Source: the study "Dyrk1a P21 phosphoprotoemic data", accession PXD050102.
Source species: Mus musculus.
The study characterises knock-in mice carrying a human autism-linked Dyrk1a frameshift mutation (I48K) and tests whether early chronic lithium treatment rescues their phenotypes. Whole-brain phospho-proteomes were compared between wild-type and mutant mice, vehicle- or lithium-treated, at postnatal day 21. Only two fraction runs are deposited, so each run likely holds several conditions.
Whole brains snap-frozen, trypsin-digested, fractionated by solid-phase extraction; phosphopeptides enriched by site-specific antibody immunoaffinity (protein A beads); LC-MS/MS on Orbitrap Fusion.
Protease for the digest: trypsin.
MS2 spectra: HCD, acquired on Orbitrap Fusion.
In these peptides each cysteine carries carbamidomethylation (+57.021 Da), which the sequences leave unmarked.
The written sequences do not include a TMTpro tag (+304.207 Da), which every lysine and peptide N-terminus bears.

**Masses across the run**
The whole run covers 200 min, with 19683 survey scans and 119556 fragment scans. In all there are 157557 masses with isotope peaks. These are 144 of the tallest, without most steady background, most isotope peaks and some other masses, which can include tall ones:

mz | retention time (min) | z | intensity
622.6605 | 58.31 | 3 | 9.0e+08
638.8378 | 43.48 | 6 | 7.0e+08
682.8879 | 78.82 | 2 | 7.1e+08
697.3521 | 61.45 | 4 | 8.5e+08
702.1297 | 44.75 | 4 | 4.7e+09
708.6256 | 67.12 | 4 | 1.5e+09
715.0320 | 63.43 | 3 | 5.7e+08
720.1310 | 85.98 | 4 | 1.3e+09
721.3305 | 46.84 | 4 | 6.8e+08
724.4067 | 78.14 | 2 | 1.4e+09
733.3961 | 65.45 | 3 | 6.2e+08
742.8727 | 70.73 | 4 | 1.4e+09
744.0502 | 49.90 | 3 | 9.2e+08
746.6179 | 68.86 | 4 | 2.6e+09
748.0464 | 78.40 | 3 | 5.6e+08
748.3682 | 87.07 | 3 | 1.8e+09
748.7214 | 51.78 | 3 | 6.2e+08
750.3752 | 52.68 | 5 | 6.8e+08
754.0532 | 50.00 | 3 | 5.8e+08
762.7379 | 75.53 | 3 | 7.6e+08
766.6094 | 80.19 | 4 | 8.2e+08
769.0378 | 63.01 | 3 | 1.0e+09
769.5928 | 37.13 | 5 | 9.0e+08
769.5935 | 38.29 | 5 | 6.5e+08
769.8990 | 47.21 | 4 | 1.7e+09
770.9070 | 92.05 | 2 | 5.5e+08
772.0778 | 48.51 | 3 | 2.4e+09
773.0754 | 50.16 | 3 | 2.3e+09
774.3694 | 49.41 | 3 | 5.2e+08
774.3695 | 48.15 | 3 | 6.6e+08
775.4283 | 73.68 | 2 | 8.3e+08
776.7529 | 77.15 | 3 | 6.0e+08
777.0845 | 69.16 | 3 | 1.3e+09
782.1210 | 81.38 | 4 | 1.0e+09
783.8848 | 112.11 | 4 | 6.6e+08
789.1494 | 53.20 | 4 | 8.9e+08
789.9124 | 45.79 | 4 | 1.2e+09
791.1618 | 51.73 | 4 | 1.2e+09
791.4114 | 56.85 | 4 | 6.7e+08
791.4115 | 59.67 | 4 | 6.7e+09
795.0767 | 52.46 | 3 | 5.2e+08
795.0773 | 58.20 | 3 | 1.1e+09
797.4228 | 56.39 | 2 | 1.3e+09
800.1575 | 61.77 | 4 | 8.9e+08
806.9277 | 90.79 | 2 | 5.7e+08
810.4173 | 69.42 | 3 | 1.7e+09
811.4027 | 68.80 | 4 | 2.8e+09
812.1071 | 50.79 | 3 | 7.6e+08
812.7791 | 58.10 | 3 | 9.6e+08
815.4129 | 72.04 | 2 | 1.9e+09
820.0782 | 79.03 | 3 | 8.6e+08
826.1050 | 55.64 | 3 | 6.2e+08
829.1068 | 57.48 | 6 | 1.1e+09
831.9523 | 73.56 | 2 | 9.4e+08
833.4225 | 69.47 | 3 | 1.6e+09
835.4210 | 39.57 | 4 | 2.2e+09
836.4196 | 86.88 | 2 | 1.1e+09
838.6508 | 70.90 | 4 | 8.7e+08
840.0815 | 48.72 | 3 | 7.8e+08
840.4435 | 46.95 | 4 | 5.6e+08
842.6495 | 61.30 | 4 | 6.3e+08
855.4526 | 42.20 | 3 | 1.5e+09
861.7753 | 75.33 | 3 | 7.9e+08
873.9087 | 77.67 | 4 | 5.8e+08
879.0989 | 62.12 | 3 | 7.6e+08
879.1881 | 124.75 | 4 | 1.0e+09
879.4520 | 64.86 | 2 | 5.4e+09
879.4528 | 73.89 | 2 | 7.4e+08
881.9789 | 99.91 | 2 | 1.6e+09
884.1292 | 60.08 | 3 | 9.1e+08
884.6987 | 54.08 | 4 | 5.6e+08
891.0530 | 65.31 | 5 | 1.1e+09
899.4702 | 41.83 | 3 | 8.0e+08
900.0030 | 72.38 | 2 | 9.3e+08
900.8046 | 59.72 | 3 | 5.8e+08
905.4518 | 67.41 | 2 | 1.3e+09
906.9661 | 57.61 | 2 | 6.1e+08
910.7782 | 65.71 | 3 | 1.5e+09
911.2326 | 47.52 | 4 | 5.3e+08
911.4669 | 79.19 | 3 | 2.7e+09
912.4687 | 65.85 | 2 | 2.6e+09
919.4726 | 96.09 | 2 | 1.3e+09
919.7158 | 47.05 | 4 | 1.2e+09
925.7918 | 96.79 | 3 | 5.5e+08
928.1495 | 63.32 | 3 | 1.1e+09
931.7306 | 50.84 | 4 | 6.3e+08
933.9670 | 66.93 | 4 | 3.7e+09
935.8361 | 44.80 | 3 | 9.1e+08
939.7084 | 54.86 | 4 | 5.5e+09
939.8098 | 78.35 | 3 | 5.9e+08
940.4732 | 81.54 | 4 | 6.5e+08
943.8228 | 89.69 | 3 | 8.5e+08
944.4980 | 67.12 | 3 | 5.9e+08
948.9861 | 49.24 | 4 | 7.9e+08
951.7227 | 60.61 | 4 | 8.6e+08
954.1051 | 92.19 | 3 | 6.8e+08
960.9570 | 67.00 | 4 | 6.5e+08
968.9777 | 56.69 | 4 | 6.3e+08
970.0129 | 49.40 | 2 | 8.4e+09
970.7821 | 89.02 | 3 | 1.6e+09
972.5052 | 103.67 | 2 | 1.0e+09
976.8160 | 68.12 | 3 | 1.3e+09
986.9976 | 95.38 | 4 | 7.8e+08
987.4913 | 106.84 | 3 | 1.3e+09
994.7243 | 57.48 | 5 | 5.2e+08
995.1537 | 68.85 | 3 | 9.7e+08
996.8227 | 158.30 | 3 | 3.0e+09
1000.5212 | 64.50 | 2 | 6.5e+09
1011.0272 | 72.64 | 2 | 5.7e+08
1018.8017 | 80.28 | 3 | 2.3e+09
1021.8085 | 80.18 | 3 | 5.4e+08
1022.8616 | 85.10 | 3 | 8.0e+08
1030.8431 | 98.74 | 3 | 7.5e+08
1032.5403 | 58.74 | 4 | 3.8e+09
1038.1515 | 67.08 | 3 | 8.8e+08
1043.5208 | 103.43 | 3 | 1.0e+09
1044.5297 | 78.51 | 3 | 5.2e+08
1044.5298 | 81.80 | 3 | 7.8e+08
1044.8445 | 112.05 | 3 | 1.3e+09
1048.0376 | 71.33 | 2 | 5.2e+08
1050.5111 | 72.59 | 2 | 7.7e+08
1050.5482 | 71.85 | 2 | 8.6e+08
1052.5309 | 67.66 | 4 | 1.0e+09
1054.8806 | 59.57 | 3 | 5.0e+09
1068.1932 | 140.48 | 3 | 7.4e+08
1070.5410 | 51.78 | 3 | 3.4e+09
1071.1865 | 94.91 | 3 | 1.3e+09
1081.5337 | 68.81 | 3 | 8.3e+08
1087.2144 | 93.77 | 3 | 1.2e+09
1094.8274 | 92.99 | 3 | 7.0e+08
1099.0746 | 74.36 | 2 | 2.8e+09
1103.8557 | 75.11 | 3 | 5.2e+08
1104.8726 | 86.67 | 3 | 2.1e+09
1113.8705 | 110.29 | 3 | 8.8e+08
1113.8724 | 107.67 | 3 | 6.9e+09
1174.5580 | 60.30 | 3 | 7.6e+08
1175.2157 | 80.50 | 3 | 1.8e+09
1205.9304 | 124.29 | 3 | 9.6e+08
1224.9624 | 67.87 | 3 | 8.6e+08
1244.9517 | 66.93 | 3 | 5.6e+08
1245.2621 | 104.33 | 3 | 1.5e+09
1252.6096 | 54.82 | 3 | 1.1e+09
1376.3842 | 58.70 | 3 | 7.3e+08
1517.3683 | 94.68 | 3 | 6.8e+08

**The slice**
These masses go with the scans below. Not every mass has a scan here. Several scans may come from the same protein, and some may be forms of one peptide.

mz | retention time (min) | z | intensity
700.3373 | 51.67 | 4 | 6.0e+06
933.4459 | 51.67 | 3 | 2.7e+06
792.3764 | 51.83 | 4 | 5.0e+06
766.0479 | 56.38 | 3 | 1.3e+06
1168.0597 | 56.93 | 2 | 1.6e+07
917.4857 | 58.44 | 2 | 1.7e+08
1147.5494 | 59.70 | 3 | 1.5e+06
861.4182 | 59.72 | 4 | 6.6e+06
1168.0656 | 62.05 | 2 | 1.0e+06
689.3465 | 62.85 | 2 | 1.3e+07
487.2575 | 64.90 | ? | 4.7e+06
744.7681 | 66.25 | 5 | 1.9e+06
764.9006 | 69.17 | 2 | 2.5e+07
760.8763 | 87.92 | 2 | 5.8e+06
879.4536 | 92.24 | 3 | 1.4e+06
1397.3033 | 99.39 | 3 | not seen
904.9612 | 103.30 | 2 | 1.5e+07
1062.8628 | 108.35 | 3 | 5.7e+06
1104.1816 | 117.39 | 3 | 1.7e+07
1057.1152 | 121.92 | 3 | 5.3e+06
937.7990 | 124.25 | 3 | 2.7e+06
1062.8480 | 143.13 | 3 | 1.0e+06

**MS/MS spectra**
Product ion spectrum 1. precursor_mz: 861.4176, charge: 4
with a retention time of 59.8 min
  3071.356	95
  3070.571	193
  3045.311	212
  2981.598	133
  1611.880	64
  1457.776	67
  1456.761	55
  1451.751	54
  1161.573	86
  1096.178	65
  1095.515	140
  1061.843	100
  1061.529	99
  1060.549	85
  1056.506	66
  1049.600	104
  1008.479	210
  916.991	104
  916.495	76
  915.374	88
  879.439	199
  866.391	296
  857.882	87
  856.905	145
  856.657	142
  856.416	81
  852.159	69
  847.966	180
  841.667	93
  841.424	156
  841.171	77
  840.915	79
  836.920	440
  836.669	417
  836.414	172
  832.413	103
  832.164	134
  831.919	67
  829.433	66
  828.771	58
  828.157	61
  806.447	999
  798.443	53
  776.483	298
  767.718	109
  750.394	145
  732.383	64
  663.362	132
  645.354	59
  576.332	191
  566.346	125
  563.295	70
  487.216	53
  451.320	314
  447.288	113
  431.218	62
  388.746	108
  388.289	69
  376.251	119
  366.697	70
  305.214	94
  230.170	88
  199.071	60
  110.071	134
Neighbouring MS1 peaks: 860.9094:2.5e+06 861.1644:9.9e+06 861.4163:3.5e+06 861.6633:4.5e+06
Rank 1: AAESSEESQSNSHT[+79.9663]PPRPDCLPLDK as its M+2 isotope
Probability: 0.98
From: Tyrosine-protein phosphatase non-receptor type 12 (Ptpn12, P35831)
Fragment matches: 806.45 y11++ | 836.92 parent-H3PO4++++ 2nd isotope | 836.67 parent-H3PO4++++ isotope | 451.32 y1+ | 776.48 y4+ | 866.39 b14-H3PO4++ | 1008.48 b7+ | 879.44 b6+ | 576.33 b3+ | 847.97 y12-H3PO4++ | 836.41 parent-H3PO4++++ | 750.39 b5+ | 856.91 parent-NH3++++ isotope | 856.66 parent-NH3++++ | 1095.52 b8+ | 110.07 imm. H | 663.36 b4+ | 566.35 y2+ | 376.25 b1+ | 447.29 b2+ | 388.75 y4++ | 1049.60 y6+ | 916.99 y13-H3PO4++ isotope | 305.21 cleaved tag | 915.37 b14++ | 1060.55 y16-H3PO4++ | 856.42 parent-H2O++++ | 916.50 y13-H3PO4++ | 563.30 int PPRPD | 732.38 b5-H2O+ | 1611.88 y11+ | 645.35 b4-H2O+

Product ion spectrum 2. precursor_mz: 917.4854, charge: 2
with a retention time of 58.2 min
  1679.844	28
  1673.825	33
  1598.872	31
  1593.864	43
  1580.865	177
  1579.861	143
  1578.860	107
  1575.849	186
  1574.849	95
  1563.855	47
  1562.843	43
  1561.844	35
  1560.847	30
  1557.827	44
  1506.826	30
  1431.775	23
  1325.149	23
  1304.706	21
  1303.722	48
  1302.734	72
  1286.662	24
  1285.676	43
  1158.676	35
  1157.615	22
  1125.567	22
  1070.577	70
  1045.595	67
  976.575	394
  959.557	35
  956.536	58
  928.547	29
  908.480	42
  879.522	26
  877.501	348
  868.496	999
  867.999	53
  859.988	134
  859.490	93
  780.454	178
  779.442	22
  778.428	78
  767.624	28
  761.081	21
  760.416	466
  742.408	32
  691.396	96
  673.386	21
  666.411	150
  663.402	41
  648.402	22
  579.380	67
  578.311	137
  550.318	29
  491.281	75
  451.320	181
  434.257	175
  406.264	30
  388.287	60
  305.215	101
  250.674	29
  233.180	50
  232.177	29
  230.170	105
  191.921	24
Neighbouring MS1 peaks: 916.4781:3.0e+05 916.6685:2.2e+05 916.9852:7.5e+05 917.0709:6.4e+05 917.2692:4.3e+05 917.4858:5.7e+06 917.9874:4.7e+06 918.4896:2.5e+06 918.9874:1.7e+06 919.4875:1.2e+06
Rank 1: EGSLS[+79.9663]PVNSQK
Probability: 0.99
From: E3 ubiquitin-protein ligase HECW1 (Hecw1, Q8K4P8)
Fragment matches: 868.50 parent-H3PO4++ | 760.42 b5-H3PO4+ | 976.58 y6+ | 451.32 y1+ | 780.45 y4+ | 434.26 b1+ | 666.41 y3+ | 578.31 b3+ | 305.22 cleaved tag | 691.40 b4+ | 491.28 b2+ | 1302.73 y10-H3PO4+ | 1070.58 b8-H3PO4+ | 1045.60 y7-H3PO4+ | 579.38 y2+ | 956.54 b7-H3PO4+ | 1285.68 b10-H3PO4+ | 908.48 parent-H2O++ | 663.40 a4+ | 959.56 y6-NH3+ | 1158.68 y8-H3PO4+ | 406.26 a1+ | 550.32 a3+ | 879.52 y5+ | 1125.57 y7-H2O+ | 1157.62 b9-H3PO4+ | 648.40 y3-H2O+ | 673.39 b4-H2O+

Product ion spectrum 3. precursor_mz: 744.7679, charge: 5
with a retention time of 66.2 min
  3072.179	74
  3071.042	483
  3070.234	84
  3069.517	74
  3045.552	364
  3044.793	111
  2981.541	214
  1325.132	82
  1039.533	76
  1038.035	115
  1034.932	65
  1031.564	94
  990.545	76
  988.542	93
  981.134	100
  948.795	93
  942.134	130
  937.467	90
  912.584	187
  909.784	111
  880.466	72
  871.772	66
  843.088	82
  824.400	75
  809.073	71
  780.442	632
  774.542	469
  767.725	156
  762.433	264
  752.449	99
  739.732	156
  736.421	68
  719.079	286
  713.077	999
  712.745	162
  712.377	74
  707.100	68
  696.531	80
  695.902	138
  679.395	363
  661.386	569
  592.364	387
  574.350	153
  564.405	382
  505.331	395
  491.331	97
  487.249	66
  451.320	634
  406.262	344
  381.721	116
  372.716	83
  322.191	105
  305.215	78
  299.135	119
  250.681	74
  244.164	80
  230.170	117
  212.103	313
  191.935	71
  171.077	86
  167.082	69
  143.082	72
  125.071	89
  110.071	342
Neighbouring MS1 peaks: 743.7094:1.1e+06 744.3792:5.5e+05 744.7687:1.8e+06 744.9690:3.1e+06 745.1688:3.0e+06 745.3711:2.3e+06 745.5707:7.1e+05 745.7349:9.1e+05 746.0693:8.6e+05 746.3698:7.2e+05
Rank 1: TVSSTPNSTAEEEAHDLTEHHNSS[+79.9663]PLLK
Probability: 0.45
Close rivals: TVSSTPNS[+79.9663]TAEEEAHDLTEHHNSSPLLK 0.15; TVSSTPNSTAEEEAHDLTEHHNS[+79.9663]SPLLK 0.15; TVSSTPNST[+79.9663]AEEEAHDLTEHHNSSPLLK 0.05; anything else 0.20
The doubt is over which residue is modified.
From: Tyrosine-protein phosphatase non-receptor type 12 (Ptpn12, P35831)
Fragment matches for the first candidate: 451.32 y1+ | 780.44 b5+ | 661.39 b4-H2O+ | 774.54 y4+ | 505.33 b2+ | 592.36 b3+ | 564.41 y2+ | 679.40 b4+ | 406.26 b1+ | 110.07 imm. H | 212.10 int PN | 762.43 b5-H2O+ | 574.35 b3-H2O+ | 299.14 int PNS | 752.45 a5+ | 305.22 cleaved tag

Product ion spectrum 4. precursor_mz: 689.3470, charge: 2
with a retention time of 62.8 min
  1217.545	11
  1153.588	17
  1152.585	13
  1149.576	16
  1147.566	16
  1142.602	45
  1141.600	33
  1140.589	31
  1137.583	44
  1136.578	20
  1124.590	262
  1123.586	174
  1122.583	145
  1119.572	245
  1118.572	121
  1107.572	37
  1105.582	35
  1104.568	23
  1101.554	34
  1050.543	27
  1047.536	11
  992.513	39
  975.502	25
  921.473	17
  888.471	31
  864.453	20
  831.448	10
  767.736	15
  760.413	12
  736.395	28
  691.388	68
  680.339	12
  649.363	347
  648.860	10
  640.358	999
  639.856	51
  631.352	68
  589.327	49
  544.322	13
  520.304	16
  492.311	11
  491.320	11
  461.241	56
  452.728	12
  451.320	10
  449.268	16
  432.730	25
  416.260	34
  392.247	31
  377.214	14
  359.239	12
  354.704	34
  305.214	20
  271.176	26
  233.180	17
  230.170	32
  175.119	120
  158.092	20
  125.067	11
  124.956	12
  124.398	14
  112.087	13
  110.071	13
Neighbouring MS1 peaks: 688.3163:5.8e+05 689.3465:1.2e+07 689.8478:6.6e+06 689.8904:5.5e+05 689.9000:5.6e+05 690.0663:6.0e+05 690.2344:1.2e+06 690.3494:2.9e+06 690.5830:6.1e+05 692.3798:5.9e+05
Rank 1: SGAS[+79.9663]FQGALR
Probability: 0.99
From: Calcium-transporting ATPase (Atp2b2, S4R1C4)
Fragment matches: 640.36 parent-H3PO4++ | 175.12 y1+ | 691.39 y6+ | 589.33 b4-H3PO4+ | 992.51 b8-H3PO4+ | 416.26 y4+ | 888.47 y9-H3PO4+ | 392.25 b1+ | 736.40 b5-H3PO4+ | 271.18 y2-NH3+ | 864.45 b6-H3PO4+ | 305.21 cleaved tag | 158.09 y1-NH3+ | 921.47 b7-H3PO4+ | 520.30 b3+ | 449.27 b2+ | 112.09 imm. R-NH3 | 544.32 y5+ | 760.41 y7-H3PO4+ | 359.24 y3+ | 680.34 parent-H2O++ | 492.31 a3+ | 831.45 y8-H3PO4+

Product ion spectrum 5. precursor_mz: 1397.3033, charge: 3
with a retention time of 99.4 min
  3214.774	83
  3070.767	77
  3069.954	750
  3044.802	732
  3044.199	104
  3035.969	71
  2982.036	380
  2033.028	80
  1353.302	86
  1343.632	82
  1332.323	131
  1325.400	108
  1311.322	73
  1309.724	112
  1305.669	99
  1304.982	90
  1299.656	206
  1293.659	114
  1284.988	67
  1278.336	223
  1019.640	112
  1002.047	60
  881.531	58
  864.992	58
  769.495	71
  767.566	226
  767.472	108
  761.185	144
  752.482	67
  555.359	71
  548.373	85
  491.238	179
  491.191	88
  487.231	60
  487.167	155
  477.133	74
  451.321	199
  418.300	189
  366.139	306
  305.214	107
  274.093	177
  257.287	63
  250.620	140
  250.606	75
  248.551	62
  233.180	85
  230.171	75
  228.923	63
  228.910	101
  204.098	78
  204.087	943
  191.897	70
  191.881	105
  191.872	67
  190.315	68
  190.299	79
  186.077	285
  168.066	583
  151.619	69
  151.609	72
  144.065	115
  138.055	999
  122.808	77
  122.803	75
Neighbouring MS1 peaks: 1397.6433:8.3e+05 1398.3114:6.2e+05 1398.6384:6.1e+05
Rank 1: IHTLLHS[+79.9663]M[+15.9949]PS[+79.9663]AQRGS[+79.9663]TTEEEDGLEEESTLK
Probability: 0.20
Close rivals: IHTLLHS[+79.9663]M[+15.9949]PS[+79.9663]AQRGST[+79.9663]TEEEDGLEEESTLK 0.10; IHTLLHS[+79.9663]M[+15.9949]PS[+79.9663]AQRGSTT[+79.9663]EEEDGLEEESTLK 0.10; IHTLLHS[+79.9663]M[+15.9949]PSAQRGS[+79.9663]T[+79.9663]TEEEDGLEEESTLK 0.10; anything else 0.50
The doubt is over which residue is modified.
From: E3 ubiquitin-protein ligase HECW1 (Hecw1, Q8K4P8), if the peptide is right
Fragment matches for the first candidate: 451.32 y1+ | 418.30 b1+ | 1019.64 b6+ | 1309.72 y9+ | 305.21 cleaved tag | 769.50 b4+ | 555.36 b2+ | 752.48 y4+ | 881.53 y5+

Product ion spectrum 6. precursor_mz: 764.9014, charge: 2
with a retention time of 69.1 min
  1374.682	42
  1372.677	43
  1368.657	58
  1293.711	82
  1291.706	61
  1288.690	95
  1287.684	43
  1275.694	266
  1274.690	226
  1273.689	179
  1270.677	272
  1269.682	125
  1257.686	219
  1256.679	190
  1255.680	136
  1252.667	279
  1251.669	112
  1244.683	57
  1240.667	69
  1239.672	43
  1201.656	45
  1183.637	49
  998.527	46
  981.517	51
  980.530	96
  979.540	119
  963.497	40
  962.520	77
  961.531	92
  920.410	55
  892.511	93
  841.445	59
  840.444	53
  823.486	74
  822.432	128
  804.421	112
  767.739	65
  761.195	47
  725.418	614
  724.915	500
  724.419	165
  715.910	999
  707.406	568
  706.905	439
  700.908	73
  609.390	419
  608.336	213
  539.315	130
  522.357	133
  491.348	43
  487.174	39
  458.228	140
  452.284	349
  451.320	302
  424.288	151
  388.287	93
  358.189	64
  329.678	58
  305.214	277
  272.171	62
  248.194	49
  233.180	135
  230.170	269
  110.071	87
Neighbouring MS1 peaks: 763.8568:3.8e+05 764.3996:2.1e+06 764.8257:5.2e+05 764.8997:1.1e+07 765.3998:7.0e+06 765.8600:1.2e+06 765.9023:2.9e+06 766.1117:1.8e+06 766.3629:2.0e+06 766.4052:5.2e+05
Rank 1: FSS[+79.9663]VDSAK
Probability: 0.99
From: E3 ubiquitin-protein ligase HECW1 (Hecw1, Q8K4P8)
Fragment matches: 715.91 parent-H3PO4++ | 707.41 b4-H3PO4+ | 609.39 y3+ | 452.28 b1+ | 451.32 y1+ | 305.21 cleaved tag | 608.34 b3-H3PO4+ | 724.42 y4+ | 424.29 a1+ | 522.36 y2+ | 539.32 b2+ | 822.43 b5-H3PO4+ | 979.54 y7-H3PO4+ | 892.51 y6-H3PO4+ | 823.49 y5+ | 920.41 b5+

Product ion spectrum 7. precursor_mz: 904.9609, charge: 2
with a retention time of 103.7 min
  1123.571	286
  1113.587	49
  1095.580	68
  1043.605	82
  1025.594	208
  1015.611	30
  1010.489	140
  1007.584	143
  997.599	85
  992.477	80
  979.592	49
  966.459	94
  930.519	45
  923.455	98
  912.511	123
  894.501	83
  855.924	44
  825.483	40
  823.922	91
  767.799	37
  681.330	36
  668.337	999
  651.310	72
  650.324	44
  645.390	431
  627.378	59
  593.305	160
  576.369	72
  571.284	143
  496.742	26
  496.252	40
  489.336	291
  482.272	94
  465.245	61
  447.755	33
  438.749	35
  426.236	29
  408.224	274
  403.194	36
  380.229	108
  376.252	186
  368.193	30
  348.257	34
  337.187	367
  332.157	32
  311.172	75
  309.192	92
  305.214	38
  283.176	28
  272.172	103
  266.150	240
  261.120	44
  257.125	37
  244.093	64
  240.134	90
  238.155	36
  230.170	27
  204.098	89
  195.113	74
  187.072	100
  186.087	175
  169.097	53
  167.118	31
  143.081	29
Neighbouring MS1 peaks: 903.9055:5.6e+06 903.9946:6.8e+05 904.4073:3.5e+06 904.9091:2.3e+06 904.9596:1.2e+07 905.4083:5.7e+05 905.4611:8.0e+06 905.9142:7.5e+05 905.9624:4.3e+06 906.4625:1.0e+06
Rank 1: ALSS[+79.9663]PTSLPPAAAGQG
Probability: 0.98
From: Calcium-transporting ATPase (Atp2b2, S4R1C4)
Fragment matches: 668.34 y8+ | 645.39 b4-H3PO4+ | 337.19 int PPAA | 489.34 b2+ | 1123.57 b8-H2O+ | 408.22 int PPAAA | 266.15 int PPA | 376.25 b1+ | 186.09 y2-H2O+ | 571.28 y7+ | 1010.49 b7-H2O+ | 187.07 y2-NH3+ | 923.46 b6-H2O+ | 240.13 int PAA | 204.10 y2+ | 1043.61 b8-H3PO4+ | 311.17 int PAAA | 195.11 int PP | 576.37 b3+ | 651.31 y8-NH3+ | 244.09 y3-NH3+ | 465.25 int PPAAAG | 169.10 int PA | 930.52 b7-H3PO4+ | 261.12 y3+ | 496.25 int PAAAGQ | 305.21 cleaved tag | 257.13 int AGQ | 403.19 y5+ | 348.26 a1+ | 332.16 y4+ | 167.12 int PP-CO | 368.19 int PAAAG | 143.08 int AA

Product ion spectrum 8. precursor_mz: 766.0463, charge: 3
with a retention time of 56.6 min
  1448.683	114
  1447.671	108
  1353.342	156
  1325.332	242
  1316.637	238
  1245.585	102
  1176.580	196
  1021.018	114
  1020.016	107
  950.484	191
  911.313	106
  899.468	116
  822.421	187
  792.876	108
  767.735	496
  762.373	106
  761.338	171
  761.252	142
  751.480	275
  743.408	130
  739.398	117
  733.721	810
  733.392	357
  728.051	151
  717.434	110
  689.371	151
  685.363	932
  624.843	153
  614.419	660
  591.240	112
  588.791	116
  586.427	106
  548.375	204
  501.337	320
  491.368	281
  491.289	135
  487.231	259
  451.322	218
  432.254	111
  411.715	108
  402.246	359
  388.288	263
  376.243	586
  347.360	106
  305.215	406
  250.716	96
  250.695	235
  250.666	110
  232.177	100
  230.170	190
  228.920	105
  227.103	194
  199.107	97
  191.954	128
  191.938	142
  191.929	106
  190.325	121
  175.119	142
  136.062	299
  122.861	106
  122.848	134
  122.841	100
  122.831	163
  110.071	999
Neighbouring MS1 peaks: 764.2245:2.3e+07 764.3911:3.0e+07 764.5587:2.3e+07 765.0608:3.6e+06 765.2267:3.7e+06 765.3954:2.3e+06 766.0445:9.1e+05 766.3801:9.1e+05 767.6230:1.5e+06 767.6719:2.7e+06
Rank 1: PVLHMAS[+79.9663]PEQHPADLNR
Probability: 0.99
From: Tyrosine-protein phosphatase non-receptor type 12 (Ptpn12, P35831)
Fragment matches: 110.07 imm. H | 685.36 y6+ | 733.72 parent-H3PO4+++ isotope | 614.42 b3+ | 376.24 b4++ | 305.22 cleaved tag | 402.25 y3+ | 733.39 parent-H3PO4+++ | 501.34 b2+ | 751.48 b4+ | 1316.64 y12-H3PO4+ | 1176.58 y10+ | 227.10 int PE | 950.48 y8+ | 822.42 y7+ | 624.84 b9-H3PO4++ | 175.12 y1+ | 588.79 y10++ | 1448.68 y13-H3PO4+ isotope | 792.88 y14-H3PO4++ | 411.72 y7++ | 1447.67 y13-H3PO4+ | 586.43 a3+ | 199.11 int PE-CO

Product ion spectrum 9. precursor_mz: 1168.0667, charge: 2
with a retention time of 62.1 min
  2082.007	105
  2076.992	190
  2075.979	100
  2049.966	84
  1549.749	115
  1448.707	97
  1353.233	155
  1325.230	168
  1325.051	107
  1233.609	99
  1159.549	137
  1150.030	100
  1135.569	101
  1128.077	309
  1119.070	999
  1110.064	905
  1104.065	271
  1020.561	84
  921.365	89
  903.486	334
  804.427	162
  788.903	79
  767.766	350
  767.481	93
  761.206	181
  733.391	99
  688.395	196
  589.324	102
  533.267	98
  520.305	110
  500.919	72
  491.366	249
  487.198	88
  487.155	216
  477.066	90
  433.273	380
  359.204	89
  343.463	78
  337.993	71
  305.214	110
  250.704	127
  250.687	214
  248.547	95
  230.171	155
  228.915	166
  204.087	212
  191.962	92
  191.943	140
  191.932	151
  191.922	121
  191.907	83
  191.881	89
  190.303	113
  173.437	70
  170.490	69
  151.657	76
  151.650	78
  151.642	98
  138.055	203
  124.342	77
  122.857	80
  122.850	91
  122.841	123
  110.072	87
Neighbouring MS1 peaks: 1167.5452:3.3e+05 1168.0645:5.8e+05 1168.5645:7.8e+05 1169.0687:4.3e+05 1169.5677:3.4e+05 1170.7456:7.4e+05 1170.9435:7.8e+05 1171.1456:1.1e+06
Rank 1: QSS[+79.9663]VTSQSQDVASLSSPSR
Probability: 0.95
From: Calcium-transporting ATPase (Atp2b2, S4R1C4)
Fragment matches: 1119.07 parent-H3PO4++ | 433.27 b1+ | 903.49 y9+ | 688.40 b4-H3PO4+ | 804.43 y8+ | 1159.55 parent-NH3++ | 1549.75 y15+ | 305.21 cleaved tag | 520.31 b2+ | 589.32 b3-H3PO4+ | 1233.61 y12+ | 733.39 y7+ | 533.27 y5+ | 1448.71 y14+ | 359.20 y3+

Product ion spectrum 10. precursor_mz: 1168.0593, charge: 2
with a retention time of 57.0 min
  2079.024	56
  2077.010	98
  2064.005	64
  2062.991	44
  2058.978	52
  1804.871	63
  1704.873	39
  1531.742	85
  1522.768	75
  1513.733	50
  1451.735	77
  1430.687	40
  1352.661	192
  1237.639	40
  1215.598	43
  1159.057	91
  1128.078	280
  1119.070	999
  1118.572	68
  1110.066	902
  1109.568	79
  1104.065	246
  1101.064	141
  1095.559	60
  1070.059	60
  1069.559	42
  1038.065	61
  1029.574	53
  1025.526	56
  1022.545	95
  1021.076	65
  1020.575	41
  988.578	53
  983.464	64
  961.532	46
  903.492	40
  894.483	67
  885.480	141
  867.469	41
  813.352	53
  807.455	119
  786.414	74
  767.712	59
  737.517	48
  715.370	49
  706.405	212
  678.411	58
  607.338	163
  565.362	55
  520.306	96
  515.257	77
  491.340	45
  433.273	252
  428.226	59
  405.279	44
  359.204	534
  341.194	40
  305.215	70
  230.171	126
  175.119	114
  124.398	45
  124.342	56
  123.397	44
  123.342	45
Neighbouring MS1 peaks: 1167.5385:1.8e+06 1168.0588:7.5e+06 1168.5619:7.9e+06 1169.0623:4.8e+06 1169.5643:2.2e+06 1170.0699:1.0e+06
Same precursor as scan 9, but 5 min earlier. A modification may sit on another residue here, which would move the fragments between the two sites. The peaks in common include scan 9's b1+, b2+ and y3+.
Rank 1: QSSVTSQSQDVASLSS[+79.9663]PSR
Probability: 0.98
From: Calcium-transporting ATPase (Atp2b2, S4R1C4)
Fragment matches: 1119.07 parent-H3PO4++ | 359.20 y3+ | 433.27 b1+ | 706.41 b4+ | 1352.66 b10+ | 607.34 b3+ | 885.48 y9-H3PO4+ | 807.46 b5+ | 175.12 y1+ | 520.31 b2+ | 1022.55 b7+ | 1159.06 parent-H2O++ | 1531.74 y15-H3PO4+ | 1109.57 b8+ | 515.26 y5-H3PO4+ | 1451.74 b11+ | 1522.77 b12+ | 786.41 y8-H3PO4+ | 305.22 cleaved tag | 894.48 b6+ | 983.46 y9+ | 1804.87 y18-H3PO4+ | 428.23 y4-H3PO4+ | 678.41 a4+ | 813.35 y7+ | 715.37 y7-H3PO4+ | 405.28 a1+ | 1215.60 y12-H3PO4+ | 341.19 y3-H2O+ | 1237.64 b9+ | 1430.69 y14-H3PO4+ | 1704.87 b14-H2O+

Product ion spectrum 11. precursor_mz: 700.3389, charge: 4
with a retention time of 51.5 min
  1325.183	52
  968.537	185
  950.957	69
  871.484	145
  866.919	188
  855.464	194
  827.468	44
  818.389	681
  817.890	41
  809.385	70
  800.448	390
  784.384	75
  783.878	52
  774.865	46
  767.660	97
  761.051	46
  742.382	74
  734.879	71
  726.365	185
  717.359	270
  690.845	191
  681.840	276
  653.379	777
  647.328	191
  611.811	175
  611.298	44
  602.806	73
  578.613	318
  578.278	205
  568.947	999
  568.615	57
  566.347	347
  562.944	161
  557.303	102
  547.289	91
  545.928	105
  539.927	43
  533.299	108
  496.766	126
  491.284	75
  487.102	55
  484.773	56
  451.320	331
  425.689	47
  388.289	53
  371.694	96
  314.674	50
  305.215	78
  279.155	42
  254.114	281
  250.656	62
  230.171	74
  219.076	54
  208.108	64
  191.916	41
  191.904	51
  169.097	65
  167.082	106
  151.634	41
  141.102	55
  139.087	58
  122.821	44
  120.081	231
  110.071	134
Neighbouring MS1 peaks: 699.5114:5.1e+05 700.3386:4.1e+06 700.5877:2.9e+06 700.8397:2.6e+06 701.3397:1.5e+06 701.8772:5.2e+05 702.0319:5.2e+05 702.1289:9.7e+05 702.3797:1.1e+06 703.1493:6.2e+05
Rank 1: HDAGGIHTEASADS[+79.9663]PPAFSDK
Probability: 0.95
From: Tyrosine-protein phosphatase non-receptor type 12 (Ptpn12, P35831)
Fragment matches: 653.38 y3+ | 818.39 b14-H3PO4++ | 800.45 y4+ | 566.35 y2+ | 451.32 y1+ | 681.84 b11-H2O++ | 717.36 b12-H2O++ | 120.08 imm. F | 855.46 b6+ | 647.33 b10++ | 690.85 b11++ | 866.92 b15-H3PO4++ | 726.37 b12++ | 968.54 y6+ | 611.81 b9++ | 871.48 y5+ | 110.07 imm. H | 496.77 b7++ | 533.30 y7++ | 557.30 b2+ | 371.69 b5++ | 547.29 b8++ | 305.22 cleaved tag | 784.38 b13++ isotope | 742.38 b5+ | 602.81 b9-H2O++ | 950.96 b17-H3PO4++ | 169.10 int PA | 484.77 y6++ | 141.10 int PA-CO | 783.88 b13++ | 314.67 b3++ | 774.87 b13-H2O++ | 827.47 a6+ | 279.16 b2++

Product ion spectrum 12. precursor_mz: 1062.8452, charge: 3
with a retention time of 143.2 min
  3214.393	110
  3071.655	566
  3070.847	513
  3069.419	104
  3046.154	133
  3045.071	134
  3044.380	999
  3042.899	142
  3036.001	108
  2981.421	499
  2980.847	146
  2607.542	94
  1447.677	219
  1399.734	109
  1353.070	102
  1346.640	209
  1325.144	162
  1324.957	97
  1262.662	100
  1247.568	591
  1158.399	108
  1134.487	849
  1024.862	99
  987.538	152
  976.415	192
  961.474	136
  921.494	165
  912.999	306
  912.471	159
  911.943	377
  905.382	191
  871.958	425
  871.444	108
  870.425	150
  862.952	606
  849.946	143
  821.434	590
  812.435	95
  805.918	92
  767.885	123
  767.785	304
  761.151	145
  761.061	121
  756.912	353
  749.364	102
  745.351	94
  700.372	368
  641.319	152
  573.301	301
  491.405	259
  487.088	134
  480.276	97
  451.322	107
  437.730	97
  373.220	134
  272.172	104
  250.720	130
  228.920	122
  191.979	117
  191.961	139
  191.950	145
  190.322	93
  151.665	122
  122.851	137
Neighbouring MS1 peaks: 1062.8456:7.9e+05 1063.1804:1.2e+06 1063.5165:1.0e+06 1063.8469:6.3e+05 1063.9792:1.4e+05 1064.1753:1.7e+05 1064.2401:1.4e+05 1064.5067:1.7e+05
Rank 1: SRPCS[+79.9663]LPVSELETVIASACGDAETPR
Probability: 0.60
Close rivals: S[+79.9663]RPCSLPVSELETVIASACGDAETPR 0.40
The doubt is over which residue is modified.
From: E3 ubiquitin-protein ligase HECW1 (Hecw1, Q8K4P8)
Fragment matches for the first candidate: 1134.49 y11+ | 1247.57 y12+ | 821.43 b12-H3PO4++ | 871.96 b13-H3PO4++ | 911.94 b13-H2O++ | 700.37 b10-H3PO4++ | 756.91 b11-H3PO4++ | 573.30 y5+ | 1447.68 y14+ | 1346.64 y13+ | 976.42 y9+ | 905.38 y8+ | 921.49 b14-H3PO4++ | 987.54 b6-H3PO4+ | 641.32 b8++ | 870.43 b12++ | 961.47 b14-H2O++ | 373.22 y3+ | 1399.73 b10-H3PO4+ | 272.17 y2+ | 749.36 b10++ | 437.73 b5-H3PO4++ | 745.35 y7+

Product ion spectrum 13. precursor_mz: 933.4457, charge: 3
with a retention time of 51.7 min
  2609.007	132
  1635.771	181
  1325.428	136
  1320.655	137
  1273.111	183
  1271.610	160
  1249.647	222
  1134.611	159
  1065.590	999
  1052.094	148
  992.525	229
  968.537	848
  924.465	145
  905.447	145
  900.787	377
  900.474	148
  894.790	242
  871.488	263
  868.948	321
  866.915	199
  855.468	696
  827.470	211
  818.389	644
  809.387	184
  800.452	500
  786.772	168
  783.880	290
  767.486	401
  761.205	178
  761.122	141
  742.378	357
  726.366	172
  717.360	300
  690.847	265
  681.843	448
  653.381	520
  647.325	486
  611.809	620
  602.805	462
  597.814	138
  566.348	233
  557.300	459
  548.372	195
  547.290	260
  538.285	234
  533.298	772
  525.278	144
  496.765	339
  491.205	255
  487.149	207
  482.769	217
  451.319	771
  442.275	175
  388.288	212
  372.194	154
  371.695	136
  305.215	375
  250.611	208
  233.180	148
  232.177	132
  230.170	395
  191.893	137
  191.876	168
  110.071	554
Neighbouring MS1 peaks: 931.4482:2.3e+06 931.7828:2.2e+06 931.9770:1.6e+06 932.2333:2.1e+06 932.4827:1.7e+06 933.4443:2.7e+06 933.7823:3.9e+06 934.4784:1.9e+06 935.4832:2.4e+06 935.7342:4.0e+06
Same neutral mass as scan 11, in a different charge state and at about the same time. Shared peaks include that scan's b13++, y1+, y2+, y3+, y4+, y5+, y6+ and y7++.
Rank 1: HDAGGIHTEASADS[+79.9663]PPAFSDK
Probability: 0.99
From: Tyrosine-protein phosphatase non-receptor type 12 (Ptpn12, P35831)
Fragment matches: 1065.59 y7+ | 968.54 y6+ | 533.30 y7++ | 451.32 y1+ | 855.47 b6+ | 818.39 b14-H3PO4++ | 611.81 b9++ | 110.07 imm. H | 653.38 y3+ | 800.45 y4+ | 647.33 b10++ | 602.81 b9-H2O++ | 557.30 b2+ | 681.84 b11-H2O++ | 900.79 parent-H3PO4+++ | 305.22 cleaved tag | 742.38 b5+ | 496.77 b7++ | 717.36 b12-H2O++ | 783.88 b13++ | 690.85 b11++ | 871.49 y5+ | 547.29 b8++ | 538.29 b8-H2O++ | 566.35 y2+ | 992.53 b7+ | 1249.65 y9-H3PO4+ | 827.47 a6+ | 866.92 b15-H3PO4++ | 1635.77 b14-H3PO4+ | 442.28 b1+ | 726.37 b12++ | 1134.61 y8-H3PO4+ | 371.70 b5++

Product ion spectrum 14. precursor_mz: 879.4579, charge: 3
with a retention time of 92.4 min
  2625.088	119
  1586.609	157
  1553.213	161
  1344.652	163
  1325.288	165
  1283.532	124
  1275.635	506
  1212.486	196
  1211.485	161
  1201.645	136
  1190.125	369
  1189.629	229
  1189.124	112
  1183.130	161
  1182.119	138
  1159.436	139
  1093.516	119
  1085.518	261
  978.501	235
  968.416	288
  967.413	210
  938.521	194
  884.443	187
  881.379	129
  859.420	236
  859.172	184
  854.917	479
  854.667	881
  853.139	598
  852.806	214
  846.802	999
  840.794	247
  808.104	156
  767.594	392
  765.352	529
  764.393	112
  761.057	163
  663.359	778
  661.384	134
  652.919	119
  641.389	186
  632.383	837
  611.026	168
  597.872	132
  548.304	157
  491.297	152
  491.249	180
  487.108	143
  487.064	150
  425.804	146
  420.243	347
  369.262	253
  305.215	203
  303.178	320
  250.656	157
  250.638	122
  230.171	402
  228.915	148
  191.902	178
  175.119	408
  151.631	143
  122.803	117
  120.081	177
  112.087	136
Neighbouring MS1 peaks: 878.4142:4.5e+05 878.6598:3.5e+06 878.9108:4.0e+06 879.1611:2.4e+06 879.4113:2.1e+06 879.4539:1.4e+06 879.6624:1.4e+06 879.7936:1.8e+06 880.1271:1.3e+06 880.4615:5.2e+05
Rank 1: DQITKS[+79.9663]PAEVTDIGFGNR
Probability: 0.90
From: Tyrosine-protein phosphatase non-receptor type 12 (Ptpn12, P35831)
Fragment matches: 846.80 parent-H3PO4+++ | 632.38 b6-H3PO4++ | 663.36 y6+ | 1275.64 y12+ | 175.12 y1+ | 420.24 b1+ | 978.50 y9+ | 305.22 cleaved tag | 938.52 b12-H3PO4++ | 120.08 imm. F | 1344.65 y13-H3PO4+ | 548.30 b2+ | 112.09 imm. R-NH3 | 661.38 b3+ | 597.87 b5++

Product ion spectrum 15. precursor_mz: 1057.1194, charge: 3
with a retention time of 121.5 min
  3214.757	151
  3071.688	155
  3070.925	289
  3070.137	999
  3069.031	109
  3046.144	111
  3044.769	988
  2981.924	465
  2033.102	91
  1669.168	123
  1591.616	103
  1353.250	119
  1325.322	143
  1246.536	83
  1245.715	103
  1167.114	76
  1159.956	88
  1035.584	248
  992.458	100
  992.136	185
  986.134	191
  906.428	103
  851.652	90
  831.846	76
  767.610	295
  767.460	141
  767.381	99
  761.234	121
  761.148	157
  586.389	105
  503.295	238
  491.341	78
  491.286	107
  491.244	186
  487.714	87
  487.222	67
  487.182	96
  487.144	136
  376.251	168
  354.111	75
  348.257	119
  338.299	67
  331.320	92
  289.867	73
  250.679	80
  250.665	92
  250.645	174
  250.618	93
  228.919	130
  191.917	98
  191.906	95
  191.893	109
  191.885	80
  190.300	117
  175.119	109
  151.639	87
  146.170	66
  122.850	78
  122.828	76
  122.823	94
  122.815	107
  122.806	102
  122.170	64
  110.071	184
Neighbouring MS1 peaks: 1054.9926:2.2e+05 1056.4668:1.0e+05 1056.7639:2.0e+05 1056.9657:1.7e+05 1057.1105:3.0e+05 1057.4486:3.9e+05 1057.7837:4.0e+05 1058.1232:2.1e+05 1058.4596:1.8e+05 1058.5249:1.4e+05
Rank 1: APLSFTNPLHSDDS[+79.9663]DS[+79.9663]DGGSSDGAVTR
Probability: 0.30
Close rivals: APLSFTNPLHS[+79.9663]DDS[+79.9663]DSDGGSSDGAVTR 0.30; APLSFTNPLHS[+79.9663]DDSDS[+79.9663]DGGSSDGAVTR 0.25
The doubt is over which residue is modified.
From: Tyrosine-protein phosphatase non-receptor type 12 (Ptpn12, P35831)
Fragment matches for the first candidate: 1035.58 b7+ | 503.30 y5+ | 110.07 imm. H | 376.25 b1+ | 348.26 a1+ | 175.12 y1+ | 586.39 b3+ | 906.43 y10+ | 1245.72 b9+

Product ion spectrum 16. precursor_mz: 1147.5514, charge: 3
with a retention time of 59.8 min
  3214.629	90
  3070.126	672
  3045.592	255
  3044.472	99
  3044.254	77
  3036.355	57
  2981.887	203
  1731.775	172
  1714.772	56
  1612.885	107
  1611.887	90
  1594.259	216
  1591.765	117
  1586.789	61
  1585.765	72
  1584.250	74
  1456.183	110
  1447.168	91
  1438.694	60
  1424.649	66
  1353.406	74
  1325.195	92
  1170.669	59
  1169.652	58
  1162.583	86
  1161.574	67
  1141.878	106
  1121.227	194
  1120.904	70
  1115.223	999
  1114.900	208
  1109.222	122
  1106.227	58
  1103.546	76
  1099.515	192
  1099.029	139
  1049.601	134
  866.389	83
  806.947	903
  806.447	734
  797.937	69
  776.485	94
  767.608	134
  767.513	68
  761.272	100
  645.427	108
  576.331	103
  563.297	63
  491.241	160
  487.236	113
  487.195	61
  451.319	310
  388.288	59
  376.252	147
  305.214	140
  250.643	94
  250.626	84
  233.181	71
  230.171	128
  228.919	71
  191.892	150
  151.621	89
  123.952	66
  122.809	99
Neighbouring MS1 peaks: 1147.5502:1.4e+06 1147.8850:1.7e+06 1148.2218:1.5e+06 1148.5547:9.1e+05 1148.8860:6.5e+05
Rank 1: AAES[+79.9663]SEESQSNSHTPPRPDCLPLDK
Probability: 0.35
Close rivals: AAESS[+79.9663]EESQSNSHTPPRPDCLPLDK 0.20; AAESSEESQSNSHT[+79.9663]PPRPDCLPLDK 0.15; AAESSEESQSNS[+79.9663]HTPPRPDCLPLDK 0.10; anything else 0.20
The doubt is over which residue is modified.
From: Tyrosine-protein phosphatase non-receptor type 12 (Ptpn12, P35831)
Fragment matches for the first candidate: 806.95 y11++ isotope | 806.45 y11++ | 451.32 y1+ | 1114.90 parent-H3PO4+++ | 1731.78 b14-H3PO4+ | 376.25 b1+ | 305.21 cleaved tag | 1049.60 y6+ | 1612.89 y11+ isotope | 1141.88 parent-NH3+++ | 576.33 b3+ | 776.49 y4+ | 1611.89 y11+ | 866.39 b14-H3PO4++ | 797.94 y11-NH3++ | 1424.65 y22-NH3++ | 563.30 int PPRPD

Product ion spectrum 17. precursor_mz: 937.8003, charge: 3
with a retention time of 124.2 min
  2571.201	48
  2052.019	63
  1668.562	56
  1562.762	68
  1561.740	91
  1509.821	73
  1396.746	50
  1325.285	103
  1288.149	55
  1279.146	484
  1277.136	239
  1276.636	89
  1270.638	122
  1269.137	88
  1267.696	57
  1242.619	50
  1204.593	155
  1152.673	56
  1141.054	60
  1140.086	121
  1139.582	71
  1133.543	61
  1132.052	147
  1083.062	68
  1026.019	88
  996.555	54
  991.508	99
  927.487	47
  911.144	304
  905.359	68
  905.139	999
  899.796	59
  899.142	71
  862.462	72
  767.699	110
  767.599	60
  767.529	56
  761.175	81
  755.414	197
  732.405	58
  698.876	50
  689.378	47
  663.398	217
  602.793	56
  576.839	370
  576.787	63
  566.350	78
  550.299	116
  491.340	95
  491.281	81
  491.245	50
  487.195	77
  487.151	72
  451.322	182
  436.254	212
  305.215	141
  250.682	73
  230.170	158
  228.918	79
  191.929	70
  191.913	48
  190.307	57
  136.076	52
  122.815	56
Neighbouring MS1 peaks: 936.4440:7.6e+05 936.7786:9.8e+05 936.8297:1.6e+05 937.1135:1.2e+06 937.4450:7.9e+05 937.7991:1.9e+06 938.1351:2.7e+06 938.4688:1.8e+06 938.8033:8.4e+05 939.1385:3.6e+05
Rank 1: MNLS[+79.9663]EEVDLEDYVARPDK
Probability: 0.99
From: 26S proteasome regulatory subunit 6B (Psmc4, P54775)
Fragment matches: 905.14 parent-H3PO4+++ | 576.84 y7++ | 663.40 y3+ | 436.25 b1+ | 755.41 y10++ | 451.32 y1+ | 1204.59 b8-H3PO4+ | 1132.05 b17-H3PO4++ | 305.22 cleaved tag | 1140.09 y17-H3PO4++ isotope | 550.30 b2+ | 991.51 y14++ | 1561.74 b11-H3PO4+ | 1026.02 b15-H3PO4++ | 566.35 y2+ | 1509.82 y10+ | 862.46 y12++ | 1139.58 y17-H3PO4++ | 732.41 b4-H3PO4+ | 1267.70 y8+ | 1152.67 y7+ | 136.08 imm. Y | 698.88 y9++ | 1396.75 y9+

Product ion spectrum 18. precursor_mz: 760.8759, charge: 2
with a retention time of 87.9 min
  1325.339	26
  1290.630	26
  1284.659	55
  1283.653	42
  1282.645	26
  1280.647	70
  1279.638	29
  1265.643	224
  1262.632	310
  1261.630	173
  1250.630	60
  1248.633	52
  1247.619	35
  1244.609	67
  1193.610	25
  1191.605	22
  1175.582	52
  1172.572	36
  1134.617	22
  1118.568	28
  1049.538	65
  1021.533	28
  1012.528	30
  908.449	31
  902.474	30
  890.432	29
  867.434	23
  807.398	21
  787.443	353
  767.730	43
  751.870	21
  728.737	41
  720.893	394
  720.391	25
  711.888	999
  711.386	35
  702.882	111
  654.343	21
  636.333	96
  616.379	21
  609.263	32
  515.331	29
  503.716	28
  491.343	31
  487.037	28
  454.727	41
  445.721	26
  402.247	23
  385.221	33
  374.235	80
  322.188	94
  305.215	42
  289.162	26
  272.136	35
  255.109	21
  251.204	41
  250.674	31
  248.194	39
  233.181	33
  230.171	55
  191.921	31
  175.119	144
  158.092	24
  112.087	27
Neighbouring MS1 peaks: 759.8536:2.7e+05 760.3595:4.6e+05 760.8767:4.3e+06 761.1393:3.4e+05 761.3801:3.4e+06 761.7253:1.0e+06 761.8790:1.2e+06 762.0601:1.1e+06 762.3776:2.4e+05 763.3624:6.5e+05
Rank 1: S[+79.9663]FDGNTLLNR
Probability: 0.99
From: Tyrosine-protein phosphatase non-receptor type 12 (Ptpn12, P35831)
Fragment matches: 711.89 parent-H3PO4++ | 787.44 y7+ | 175.12 y1+ | 636.33 b3-H3PO4+ | 1049.54 y9+ | 305.22 cleaved tag | 272.14 y2-NH3+ | 385.22 y3-NH3+ | 908.45 b6-H3PO4+ | 902.47 y8+ | 515.33 y4+ | 1021.53 b7-H3PO4+ | 112.09 imm. R-NH3 | 289.16 y2+ | 158.09 y1-NH3+ | 402.25 y3+ | 1134.62 b8-H3PO4+ | 807.40 b5-H3PO4+ | 616.38 y5+ | 751.87 parent-H2O++

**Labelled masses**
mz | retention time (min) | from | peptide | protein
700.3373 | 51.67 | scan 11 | HDAGGIHTEASADS[+79.9663]PPAFSDK | Ptpn12
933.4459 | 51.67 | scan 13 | HDAGGIHTEASADS[+79.9663]PPAFSDK | Ptpn12
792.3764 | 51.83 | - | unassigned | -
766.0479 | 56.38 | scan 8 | PVLHMAS[+79.9663]PEQHPADLNR | Ptpn12
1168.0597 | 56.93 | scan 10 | QSSVTSQSQDVASLSS[+79.9663]PSR | Atp2b2
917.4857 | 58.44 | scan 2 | EGSLS[+79.9663]PVNSQK | Hecw1
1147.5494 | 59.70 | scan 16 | AAES[+79.9663]SEESQSNSHTPPRPDCLPLDK (site uncertain) | Ptpn12
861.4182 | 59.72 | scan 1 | AAESSEESQSNSHT[+79.9663]PPRPDCLPLDK as its M+2 isotope | Ptpn12
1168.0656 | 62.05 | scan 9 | QSS[+79.9663]VTSQSQDVASLSSPSR | Atp2b2
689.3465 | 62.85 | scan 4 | SGAS[+79.9663]FQGALR | Atp2b2
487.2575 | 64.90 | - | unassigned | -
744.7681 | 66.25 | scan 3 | TVSSTPNSTAEEEAHDLTEHHNSS[+79.9663]PLLK (site uncertain) | Ptpn12
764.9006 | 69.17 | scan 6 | FSS[+79.9663]VDSAK | Hecw1
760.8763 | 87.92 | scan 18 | S[+79.9663]FDGNTLLNR | Ptpn12
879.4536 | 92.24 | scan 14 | DQITKS[+79.9663]PAEVTDIGFGNR | Ptpn12
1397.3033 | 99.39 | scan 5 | IHTLLHS[+79.9663]M[+15.9949]PS[+79.9663]AQRGS[+79.9663]TTEEEDGLEEESTLK (only a guess) | Hecw1, if the peptide is right
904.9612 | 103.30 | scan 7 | ALSS[+79.9663]PTSLPPAAAGQG | Atp2b2
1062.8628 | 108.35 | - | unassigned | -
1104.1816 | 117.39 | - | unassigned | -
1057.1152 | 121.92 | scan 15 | APLSFTNPLHSDDS[+79.9663]DS[+79.9663]DGGSSDGAVTR (site uncertain) | Ptpn12
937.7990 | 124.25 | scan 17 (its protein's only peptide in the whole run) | MNLS[+79.9663]EEVDLEDYVARPDK | Psmc4 (rests on one peptide)
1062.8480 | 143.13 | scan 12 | SRPCS[+79.9663]LPVSELETVIASACGDAETPR (site uncertain) | Hecw1

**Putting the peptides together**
- Scans 1, 3, 8, 11, 13, 14, 15, 16 and 18: 7 peptides of Tyrosine-protein phosphatase non-receptor type 12 (Ptpn12, P35831). These scans cover residues 390-406, 448-457, 506-530, 565-619, 721-741 and 743-760 of its 775 residues.
- Scans 2, 6 and 12: 3 peptides of E3 ubiquitin-protein ligase HECW1 (Hecw1, Q8K4P8). These scans cover residues 533-558, 716-723 and 933-943 of its 1604 residues. Scan 5 may belong here too.
- Scans 4, 7, 9 and 10: 3 peptides of Calcium-transporting ATPase (Atp2b2, S4R1C4). These scans cover residues 1104-1113, 1115-1133 and 1139-1154 of its 1154 residues.